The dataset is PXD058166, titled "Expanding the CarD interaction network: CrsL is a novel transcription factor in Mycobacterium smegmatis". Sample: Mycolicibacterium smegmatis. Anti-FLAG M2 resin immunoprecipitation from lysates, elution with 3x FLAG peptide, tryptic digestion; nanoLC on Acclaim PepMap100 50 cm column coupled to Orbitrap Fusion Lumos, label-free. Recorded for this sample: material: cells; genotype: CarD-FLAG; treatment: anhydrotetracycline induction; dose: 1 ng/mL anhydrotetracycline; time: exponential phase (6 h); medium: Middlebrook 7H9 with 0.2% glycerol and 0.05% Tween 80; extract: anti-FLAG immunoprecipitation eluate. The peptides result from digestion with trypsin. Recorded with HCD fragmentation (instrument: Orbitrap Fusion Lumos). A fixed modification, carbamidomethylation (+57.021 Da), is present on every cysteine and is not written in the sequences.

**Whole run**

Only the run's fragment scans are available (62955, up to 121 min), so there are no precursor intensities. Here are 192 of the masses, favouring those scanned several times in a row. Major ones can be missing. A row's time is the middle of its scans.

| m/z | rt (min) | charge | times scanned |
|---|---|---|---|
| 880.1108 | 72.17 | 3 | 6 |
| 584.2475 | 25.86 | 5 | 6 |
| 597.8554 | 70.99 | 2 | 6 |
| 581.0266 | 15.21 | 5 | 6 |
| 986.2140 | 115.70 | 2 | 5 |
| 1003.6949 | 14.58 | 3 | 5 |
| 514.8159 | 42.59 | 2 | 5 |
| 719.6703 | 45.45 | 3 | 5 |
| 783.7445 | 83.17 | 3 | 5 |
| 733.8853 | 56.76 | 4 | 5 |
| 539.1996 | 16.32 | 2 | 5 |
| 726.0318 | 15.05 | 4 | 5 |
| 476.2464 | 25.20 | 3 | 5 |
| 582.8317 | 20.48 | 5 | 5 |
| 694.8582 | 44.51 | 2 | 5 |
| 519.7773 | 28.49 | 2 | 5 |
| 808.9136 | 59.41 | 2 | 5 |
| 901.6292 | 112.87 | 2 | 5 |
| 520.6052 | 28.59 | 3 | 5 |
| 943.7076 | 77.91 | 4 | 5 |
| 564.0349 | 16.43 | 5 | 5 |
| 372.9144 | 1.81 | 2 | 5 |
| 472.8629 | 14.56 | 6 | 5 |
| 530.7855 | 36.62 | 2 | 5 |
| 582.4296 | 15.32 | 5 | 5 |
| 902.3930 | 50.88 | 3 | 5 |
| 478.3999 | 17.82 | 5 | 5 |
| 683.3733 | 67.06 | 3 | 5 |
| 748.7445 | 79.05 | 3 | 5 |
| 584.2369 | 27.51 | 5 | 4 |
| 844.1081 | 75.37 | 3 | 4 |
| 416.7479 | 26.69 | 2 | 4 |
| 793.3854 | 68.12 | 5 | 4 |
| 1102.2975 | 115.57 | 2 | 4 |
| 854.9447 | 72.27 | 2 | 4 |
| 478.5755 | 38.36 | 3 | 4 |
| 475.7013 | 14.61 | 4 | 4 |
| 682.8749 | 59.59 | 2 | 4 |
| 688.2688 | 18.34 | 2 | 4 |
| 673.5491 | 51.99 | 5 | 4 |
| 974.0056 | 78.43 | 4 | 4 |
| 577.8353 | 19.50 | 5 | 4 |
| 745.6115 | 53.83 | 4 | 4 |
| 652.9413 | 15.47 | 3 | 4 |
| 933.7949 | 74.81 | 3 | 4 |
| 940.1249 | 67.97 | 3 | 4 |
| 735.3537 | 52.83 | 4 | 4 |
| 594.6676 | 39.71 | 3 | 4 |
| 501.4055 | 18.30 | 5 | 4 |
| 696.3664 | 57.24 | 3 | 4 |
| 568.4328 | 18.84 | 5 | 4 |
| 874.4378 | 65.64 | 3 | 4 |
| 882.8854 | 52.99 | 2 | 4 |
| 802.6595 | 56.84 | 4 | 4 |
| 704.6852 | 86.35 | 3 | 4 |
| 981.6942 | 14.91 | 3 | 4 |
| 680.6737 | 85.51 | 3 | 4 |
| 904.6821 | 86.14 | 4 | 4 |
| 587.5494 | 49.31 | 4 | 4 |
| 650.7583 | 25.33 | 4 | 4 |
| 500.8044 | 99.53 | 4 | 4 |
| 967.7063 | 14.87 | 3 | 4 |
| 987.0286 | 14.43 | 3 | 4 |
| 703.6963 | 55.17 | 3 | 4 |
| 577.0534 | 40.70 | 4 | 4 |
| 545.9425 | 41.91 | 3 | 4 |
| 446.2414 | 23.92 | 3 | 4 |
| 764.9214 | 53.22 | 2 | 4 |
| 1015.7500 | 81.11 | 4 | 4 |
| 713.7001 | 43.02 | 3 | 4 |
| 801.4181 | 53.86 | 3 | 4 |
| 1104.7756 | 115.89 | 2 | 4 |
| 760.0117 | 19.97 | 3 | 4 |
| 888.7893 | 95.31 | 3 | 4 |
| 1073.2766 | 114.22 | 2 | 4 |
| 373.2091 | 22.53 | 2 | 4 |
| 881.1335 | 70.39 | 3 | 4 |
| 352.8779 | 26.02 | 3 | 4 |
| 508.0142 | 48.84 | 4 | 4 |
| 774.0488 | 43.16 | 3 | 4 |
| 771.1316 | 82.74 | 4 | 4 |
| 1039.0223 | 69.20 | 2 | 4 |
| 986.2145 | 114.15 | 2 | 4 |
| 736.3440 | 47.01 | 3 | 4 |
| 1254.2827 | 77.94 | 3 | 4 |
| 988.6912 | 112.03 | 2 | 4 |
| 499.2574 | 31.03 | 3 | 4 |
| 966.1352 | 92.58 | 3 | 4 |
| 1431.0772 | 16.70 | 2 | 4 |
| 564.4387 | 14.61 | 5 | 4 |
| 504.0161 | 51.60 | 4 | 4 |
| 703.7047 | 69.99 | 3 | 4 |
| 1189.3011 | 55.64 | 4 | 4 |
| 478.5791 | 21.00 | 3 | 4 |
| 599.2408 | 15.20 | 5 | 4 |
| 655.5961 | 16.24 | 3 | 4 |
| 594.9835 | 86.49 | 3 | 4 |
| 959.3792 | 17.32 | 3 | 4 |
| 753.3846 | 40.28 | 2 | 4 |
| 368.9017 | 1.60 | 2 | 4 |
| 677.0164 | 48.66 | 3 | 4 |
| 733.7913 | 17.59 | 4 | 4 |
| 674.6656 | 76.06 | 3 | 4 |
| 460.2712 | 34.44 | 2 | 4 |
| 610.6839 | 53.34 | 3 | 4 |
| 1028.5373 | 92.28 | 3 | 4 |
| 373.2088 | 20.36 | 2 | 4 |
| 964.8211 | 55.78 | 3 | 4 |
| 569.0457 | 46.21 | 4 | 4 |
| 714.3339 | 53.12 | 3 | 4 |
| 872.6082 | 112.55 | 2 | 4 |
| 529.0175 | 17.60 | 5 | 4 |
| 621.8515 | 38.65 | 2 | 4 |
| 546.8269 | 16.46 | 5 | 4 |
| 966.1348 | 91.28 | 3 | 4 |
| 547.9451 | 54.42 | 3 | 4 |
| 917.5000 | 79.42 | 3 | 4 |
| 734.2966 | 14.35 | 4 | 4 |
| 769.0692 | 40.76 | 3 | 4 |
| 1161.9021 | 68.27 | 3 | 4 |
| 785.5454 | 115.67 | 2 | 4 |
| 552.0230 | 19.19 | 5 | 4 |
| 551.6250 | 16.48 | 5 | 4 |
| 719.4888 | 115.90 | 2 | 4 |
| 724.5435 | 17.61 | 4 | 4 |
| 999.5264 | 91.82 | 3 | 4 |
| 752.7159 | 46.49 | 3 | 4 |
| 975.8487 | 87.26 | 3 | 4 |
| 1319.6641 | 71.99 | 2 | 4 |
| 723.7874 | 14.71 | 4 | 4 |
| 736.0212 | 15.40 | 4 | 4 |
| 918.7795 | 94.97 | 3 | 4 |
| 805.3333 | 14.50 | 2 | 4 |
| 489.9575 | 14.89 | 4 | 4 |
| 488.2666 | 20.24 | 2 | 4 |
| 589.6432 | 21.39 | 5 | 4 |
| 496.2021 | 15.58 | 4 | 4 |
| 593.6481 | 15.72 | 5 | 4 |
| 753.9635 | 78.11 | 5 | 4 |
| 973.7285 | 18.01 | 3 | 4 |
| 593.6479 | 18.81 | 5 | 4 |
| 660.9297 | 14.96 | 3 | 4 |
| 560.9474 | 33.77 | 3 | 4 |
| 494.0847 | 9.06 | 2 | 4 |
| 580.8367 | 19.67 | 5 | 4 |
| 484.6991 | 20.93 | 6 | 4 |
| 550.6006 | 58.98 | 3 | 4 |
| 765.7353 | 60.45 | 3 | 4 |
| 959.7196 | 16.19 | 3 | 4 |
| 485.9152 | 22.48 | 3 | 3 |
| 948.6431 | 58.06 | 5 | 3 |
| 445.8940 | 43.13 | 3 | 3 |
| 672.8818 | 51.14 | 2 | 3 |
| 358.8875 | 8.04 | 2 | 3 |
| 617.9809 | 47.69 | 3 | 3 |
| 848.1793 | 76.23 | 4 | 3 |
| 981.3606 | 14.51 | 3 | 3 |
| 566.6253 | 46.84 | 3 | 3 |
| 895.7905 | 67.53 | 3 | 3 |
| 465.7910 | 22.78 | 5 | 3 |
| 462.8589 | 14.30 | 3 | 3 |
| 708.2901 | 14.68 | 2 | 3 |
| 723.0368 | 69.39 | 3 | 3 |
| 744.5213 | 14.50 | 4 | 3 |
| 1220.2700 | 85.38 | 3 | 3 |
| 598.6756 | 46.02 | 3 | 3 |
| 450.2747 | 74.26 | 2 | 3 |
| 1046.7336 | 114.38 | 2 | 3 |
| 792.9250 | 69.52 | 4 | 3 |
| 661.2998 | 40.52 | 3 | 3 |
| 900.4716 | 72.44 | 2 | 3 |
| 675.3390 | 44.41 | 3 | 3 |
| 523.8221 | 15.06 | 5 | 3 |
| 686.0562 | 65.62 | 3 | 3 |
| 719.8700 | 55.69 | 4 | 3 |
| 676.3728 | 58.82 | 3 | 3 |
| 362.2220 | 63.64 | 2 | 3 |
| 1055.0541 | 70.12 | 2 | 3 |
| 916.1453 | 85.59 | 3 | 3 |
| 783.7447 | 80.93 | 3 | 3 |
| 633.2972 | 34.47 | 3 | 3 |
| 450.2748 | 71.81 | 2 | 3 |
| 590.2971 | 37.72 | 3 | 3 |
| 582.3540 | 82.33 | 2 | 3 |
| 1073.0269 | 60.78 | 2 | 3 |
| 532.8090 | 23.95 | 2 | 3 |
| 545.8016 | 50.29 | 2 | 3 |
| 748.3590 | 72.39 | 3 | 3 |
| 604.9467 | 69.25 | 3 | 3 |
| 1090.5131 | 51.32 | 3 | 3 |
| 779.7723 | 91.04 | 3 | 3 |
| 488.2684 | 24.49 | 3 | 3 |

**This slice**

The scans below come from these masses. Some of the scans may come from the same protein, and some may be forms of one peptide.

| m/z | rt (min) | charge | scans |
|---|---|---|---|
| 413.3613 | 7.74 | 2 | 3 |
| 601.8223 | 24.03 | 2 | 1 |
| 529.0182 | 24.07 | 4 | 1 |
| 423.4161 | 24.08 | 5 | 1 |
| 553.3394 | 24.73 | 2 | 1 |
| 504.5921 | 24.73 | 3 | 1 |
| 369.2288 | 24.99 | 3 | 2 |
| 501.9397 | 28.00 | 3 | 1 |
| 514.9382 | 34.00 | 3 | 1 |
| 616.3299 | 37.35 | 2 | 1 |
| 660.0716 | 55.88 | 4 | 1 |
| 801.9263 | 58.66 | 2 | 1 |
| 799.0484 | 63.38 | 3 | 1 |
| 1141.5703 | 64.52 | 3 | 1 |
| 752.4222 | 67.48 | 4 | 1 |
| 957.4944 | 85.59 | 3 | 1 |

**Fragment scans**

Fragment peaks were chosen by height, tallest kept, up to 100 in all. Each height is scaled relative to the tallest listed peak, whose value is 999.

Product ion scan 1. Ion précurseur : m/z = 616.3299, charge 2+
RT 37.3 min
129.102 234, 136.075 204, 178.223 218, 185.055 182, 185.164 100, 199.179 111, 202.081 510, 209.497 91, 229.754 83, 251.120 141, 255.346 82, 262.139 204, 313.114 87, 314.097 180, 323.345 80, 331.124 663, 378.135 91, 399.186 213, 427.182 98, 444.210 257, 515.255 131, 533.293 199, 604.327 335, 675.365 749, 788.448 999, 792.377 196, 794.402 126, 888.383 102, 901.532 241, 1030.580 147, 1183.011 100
Call: SNEILAATGIDK
Estimated confidence: very high
Other possibilities: none in contention
Annotated peaks:
129.10  y1-H2O
185.06  b2-NH3
202.08  b2
262.14  y2
313.11  b3-H2O
314.10  b3-NH3
331.12  b3
427.18  b4-NH3
444.21  b4
533.29  y5
604.33  y6
675.37  y7
788.45  y8
901.53  y9
1030.58  y10

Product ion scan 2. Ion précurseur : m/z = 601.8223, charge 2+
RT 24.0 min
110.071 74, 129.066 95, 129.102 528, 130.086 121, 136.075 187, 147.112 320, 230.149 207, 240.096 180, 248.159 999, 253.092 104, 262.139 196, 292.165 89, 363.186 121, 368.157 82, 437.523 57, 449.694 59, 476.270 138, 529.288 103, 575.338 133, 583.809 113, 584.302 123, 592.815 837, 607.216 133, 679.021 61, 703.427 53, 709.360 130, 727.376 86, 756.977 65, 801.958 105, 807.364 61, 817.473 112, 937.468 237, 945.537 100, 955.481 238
Call: none found

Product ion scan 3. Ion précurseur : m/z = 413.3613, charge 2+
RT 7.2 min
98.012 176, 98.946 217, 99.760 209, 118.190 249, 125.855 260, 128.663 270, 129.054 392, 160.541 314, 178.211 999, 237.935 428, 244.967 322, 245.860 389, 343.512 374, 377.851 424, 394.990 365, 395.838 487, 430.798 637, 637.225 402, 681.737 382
Call: no peptide assigned

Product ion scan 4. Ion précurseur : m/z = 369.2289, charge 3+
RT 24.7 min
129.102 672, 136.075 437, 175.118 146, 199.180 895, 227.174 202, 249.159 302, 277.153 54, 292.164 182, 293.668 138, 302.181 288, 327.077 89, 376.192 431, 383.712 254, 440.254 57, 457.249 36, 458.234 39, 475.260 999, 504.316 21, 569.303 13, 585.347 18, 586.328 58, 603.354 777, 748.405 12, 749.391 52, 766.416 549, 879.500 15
Call: LLIYKVSNR
Estimated confidence: very high
Other possibilities: none in contention
Annotated peaks:
136.08  imm. Y
175.12  y1
199.18  a2
227.17  b2
249.16  IY-CO internal
277.15  IY internal
292.16  YK internal
293.67  y5-NH3^2+
302.18  y5^2+
376.19  y3
383.71  y6^2+
440.25  y7^2+
457.25  y4-H2O
458.23  y4-NH3
475.26  y4
504.32  IYKV internal
585.35  y5-H2O
586.33  y5-NH3
603.35  y5
748.41  y6-H2O
749.39  y6-NH3
766.42  y6
879.50  y7

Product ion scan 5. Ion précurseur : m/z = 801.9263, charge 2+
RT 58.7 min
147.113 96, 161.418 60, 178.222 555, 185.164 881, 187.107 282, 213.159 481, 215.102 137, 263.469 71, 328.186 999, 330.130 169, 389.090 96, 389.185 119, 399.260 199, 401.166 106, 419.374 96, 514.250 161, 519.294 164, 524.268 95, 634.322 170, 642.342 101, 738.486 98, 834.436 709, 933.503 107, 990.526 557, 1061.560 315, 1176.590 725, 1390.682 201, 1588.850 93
Call: LVDVDAGVSLDQLMK
Estimated confidence: very high
Other possibilities: none in contention
Annotated peaks:
147.11  y1
185.16  a2
187.11  VS internal
213.16  b2
215.10  VD internal
328.19  b3
330.13  DVD internal
401.17  DVDA internal
519.29  y4
524.27  b5-H2O
634.32  y5
834.44  y7
933.50  y8
990.53  y9
1061.56  y10
1176.59  y11
1390.68  y13

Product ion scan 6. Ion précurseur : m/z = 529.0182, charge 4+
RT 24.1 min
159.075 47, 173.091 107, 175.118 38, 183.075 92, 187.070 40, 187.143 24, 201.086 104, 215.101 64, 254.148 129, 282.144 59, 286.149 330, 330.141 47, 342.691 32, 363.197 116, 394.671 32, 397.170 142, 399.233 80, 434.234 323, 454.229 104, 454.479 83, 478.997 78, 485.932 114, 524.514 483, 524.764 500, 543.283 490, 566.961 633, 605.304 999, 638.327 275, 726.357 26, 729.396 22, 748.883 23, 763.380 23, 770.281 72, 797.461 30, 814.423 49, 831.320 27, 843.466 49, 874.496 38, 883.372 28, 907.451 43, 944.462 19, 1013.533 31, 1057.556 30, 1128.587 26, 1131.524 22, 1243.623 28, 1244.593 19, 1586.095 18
Call: EAVDAGDKDKASELLHATSR
Estimated confidence: very high
Other possibilities: none in contention
Annotated peaks:
159.08  AS internal
173.09  a2
175.12  y1
183.08  b2-H2O
187.07  DA internal
201.09  b2
215.10  VD internal
282.14  b3-H2O
286.15  y5^2+
342.69  y6^2+
363.20  y3
397.17  b4-H2O
399.23  y7^2+
434.23  y4
454.23  y17^4+
454.48  y17^4+ iso1
479.00  y18^4+
485.93  y13^3+
524.51  parent-H2O^4+
524.76  parent-NH3^4+
543.28  y15^3+
566.96  y16^3+
605.30  y17^3+
638.33  y18^3+
797.46  y7
814.42  y15^2+
883.37  b9-H2O
907.45  y17^2+
1013.53  y9

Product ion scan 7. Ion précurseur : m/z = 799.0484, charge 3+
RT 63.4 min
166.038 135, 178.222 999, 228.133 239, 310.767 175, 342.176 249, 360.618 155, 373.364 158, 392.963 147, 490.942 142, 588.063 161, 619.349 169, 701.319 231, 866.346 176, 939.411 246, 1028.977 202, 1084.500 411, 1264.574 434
Call: VQNLTQFYHPLDMFGEWNR
Estimated confidence: high
Other possibilities: none in contention
Annotated peaks:
228.13  b2
342.18  b3
701.32  y11^2+
939.41  y7
1084.50  y17^2+
1264.57  y10

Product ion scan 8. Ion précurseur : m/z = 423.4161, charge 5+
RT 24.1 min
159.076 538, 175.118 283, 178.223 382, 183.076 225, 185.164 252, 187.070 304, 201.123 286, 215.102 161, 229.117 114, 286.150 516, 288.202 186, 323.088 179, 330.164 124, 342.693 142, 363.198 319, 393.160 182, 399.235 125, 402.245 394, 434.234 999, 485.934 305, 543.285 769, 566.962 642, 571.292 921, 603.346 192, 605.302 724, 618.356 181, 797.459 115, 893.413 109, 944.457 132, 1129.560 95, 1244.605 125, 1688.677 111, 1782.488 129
Same neutral mass as scan 6, in a different charge state and at about the same time. Shared peaks include scan 6's y5^2+, y6^2+, y7, y7^2+, y13^3+, y15^3+, y16^3+ and y17^3+.
Call: EAVDAGDKDKASELLHATSR
Estimated confidence: very high
Other possibilities: none in contention
Annotated peaks:
159.08  AS internal
175.12  y1
183.08  b2-H2O
187.07  DA internal
215.10  VD internal
286.15  y5^2+
330.16  SEL internal
342.69  y6^2+
363.20  y3
399.24  y7^2+
434.23  y4
485.93  y13^3+
543.29  y15^3+
566.96  y16^3+
571.29  y5
605.30  y17^3+
797.46  y7

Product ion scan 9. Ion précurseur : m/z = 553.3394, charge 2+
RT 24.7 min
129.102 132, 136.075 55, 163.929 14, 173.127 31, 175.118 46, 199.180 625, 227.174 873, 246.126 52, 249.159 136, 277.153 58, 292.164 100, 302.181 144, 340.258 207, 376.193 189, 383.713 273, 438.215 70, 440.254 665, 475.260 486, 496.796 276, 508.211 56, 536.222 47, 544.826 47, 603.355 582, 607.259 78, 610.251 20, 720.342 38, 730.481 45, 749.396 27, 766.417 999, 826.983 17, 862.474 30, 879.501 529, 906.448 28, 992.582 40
Same neutral mass as scan 4, in a different charge state and at about the same time. The peaks in common include scan 4's y3, y4, y5, y5^2+, y6, y6^2+, y7 and y7^2+.
Call: LLIYKVSNR
Estimated confidence: very high
Other possibilities: none in contention
Annotated peaks:
136.08  imm. Y
175.12  y1
199.18  a2
227.17  b2
249.16  IY-CO internal
277.15  IY internal
292.16  YK internal
302.18  y5^2+
340.26  b3
376.19  y3
383.71  y6^2+
440.25  y7^2+
475.26  y4
496.80  y8^2+
544.83  parent-NH3^2+
603.36  y5
730.48  b6
749.40  y6-NH3
766.42  y6
862.47  y7-NH3
879.50  y7
992.58  y8
Probably mixed in: ISSVLAGGSCR, charge 2, m/z 553.78; its peaks: y5 536.22, y6 607.26, y7 720.34, y9 906.45

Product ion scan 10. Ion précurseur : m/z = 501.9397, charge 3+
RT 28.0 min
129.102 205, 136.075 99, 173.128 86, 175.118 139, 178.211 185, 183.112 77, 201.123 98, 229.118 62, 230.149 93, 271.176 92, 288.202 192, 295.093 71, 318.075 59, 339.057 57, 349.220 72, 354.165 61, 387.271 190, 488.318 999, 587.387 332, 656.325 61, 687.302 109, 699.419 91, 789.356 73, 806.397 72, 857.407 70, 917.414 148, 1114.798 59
Call: TKDLTDDQVTVLR
Estimated confidence: very high
Other possibilities: none in contention
Annotated peaks:
173.13  VT-CO internal
175.12  y1
183.11  VT-H2O internal
201.12  VT internal
229.12  DL internal
230.15  b2
271.18  y2-NH3
288.20  y2
349.22  y6-H2O^2+
387.27  y3
488.32  y4
587.39  y5
656.33  b6-H2O
789.36  b7
917.41  b8

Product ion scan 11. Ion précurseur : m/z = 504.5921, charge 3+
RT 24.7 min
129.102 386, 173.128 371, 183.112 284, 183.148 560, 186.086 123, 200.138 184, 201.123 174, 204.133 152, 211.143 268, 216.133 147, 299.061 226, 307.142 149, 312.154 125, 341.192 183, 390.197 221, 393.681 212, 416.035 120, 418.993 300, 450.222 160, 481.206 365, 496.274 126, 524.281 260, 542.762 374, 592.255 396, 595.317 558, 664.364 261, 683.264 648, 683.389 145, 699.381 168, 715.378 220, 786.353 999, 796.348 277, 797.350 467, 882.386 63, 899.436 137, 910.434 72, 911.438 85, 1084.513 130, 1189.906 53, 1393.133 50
Call: QVTVGGAIGCDIHGK
Estimated confidence: high
Other possibilities: none in contention
Annotated peaks:
129.10  y1-H2O
186.09  GGA internal
200.14  a2
204.13  y2
312.15  b3-NH3
341.19  y3
393.68  y7^2+
450.22  y8^2+
524.28  b6-H2O
542.76  y11^2+
595.32  b7-H2O
786.35  y7
899.44  y8
1084.51  y11

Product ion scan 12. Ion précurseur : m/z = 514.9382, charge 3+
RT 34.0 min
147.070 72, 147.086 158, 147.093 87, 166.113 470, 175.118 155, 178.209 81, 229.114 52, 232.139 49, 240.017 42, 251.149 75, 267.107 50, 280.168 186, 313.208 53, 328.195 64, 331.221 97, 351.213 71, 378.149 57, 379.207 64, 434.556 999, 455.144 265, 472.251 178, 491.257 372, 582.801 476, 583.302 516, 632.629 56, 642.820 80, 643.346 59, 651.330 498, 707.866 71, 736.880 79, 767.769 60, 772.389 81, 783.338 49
Call: AGLHEFVTELDRR
Estimated confidence: very high
Other possibilities: none in contention
Annotated peaks:
166.11  y2^2+
175.12  y1
280.17  y4^2+
313.21  y2-H2O
331.22  y2
351.21  a4
379.21  b4
434.56  y10^3+
472.25  y11^3+
491.26  y12^3+
582.80  y9^2+
583.30  y9^2+ iso1
642.82  y10-NH3^2+
651.33  y10^2+
707.87  y11^2+
772.39  y6-NH3

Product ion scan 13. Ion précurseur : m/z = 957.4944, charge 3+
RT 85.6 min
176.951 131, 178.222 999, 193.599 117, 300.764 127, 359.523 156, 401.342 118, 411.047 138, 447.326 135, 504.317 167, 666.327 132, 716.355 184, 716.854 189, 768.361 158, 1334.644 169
Call: LFGPGNQAPLSFPIPGWNVCVDFPIK
Estimated confidence: low
Other possibilities: none in contention
Annotated peaks:
504.32  y4
716.36  y12^2+
716.85  y12^2+ iso1
768.36  b8-NH3
1334.64  y11

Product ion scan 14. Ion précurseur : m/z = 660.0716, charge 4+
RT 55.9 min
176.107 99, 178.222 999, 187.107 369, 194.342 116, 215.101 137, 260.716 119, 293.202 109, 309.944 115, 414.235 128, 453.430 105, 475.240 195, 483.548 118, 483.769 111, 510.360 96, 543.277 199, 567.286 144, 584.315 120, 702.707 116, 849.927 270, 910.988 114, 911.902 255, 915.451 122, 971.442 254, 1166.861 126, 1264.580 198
Call: NKVQNLTQFYHPLDMFGEWNR
Estimated confidence: high
Other possibilities: none in contention
Annotated peaks:
475.24  y3
567.29  b5-NH3
584.32  b5
849.93  b14^2+
911.90  y14-NH3^2+
915.45  b15^2+
1264.58  y10

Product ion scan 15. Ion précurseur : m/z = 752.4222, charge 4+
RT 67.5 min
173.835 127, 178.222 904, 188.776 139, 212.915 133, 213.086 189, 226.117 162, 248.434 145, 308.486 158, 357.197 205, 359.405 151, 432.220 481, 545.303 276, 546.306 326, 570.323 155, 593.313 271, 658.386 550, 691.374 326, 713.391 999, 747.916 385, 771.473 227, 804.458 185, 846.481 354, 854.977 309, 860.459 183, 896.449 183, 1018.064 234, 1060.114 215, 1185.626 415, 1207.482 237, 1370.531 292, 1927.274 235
Call: LQKDPLKFDAPQLLTLPDIFPNGLANK
Estimated confidence: high
Other possibilities: none in contention
Annotated peaks:
213.09  DP internal
226.12  PQ internal
357.20  y7^2+
570.32  b15^3+
593.31  y11^2+
691.37  b12^2+
713.39  y7
747.92  b13^2+
804.46  b14^2+
854.98  b15^2+
860.46  y8
1185.63  y11
Probably mixed in: TGAGSFDPQNDDYLILLAEGR, charge 3, m/z 751.37; its peaks: y4 432.22, y5 545.30, y6 658.39, y7 771.47

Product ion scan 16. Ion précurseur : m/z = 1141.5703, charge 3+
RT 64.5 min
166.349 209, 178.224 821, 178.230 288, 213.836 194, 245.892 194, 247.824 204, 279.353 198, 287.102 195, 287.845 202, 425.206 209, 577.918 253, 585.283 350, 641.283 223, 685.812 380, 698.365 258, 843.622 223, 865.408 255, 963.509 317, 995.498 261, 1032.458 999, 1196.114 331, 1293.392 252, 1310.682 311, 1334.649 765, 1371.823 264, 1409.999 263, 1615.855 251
Call: APQQTDYVEPGTTVELLFVAANDSTEGSNKLK
Estimated confidence: low
Other possibilities: none in contention
Annotated peaks:
425.21  b4
585.28  PGTTVE internal
641.28  b6
963.51  y9
1032.46  b9
1196.11  y23^2+
1334.65  y13

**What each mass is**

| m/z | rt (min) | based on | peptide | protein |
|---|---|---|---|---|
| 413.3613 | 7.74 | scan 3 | unknown | - |
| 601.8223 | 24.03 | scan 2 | unknown | - |
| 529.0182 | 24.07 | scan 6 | EAVDAGDKDKASELLHATSR | rpsT |
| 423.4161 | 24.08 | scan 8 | EAVDAGDKDKASELLHATSR | rpsT |
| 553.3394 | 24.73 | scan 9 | LLIYKVSNR | - |
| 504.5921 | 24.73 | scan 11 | QVTVGGAIGCDIHGK | dprE1 |
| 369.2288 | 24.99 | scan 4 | LLIYKVSNR | - |
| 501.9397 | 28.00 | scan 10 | TKDLTDDQVTVLR | rpsM |
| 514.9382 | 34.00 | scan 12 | AGLHEFVTELDRR | dprE1 |
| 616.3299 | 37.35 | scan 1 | SNEILAATGIDK | rpsM |
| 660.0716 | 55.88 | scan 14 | NKVQNLTQFYHPLDMFGEWNR | dprE1 |
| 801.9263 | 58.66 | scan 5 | LVDVDAGVSLDQLMK | dprE1 |
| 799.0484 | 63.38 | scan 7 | VQNLTQFYHPLDMFGEWNR | dprE1 |
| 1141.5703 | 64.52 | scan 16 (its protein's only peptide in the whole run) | APQQTDYVEPGTTVELLFVAANDSTEGSNKLK (uncertain) | LpqE protein (I7GFE1), if the peptide is right (rests on one peptide) |
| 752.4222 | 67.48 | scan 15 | LQKDPLKFDAPQLLTLPDIFPNGLANK | dprE1 |
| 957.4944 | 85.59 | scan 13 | LFGPGNQAPLSFPIPGWNVCVDFPIK (uncertain) | dprE1, if the peptide is right |

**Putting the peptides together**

- Scans 1 and 10: 2 peptides of Small ribosomal subunit protein uS13 (rpsM, A0QSL5). These scans cover residues 30-41 and 45-57 of its 124 residues.
- Scans 5, 7, 11, 12, 14 and 15: 6 peptides of Decaprenylphosphoryl-beta-D-ribose oxidase (dprE1, A0R607). These scans cover residues 88-102, 119-133, 259-285, 304-324 and 393-405 of its 460 residues. Scan 13 may belong here too.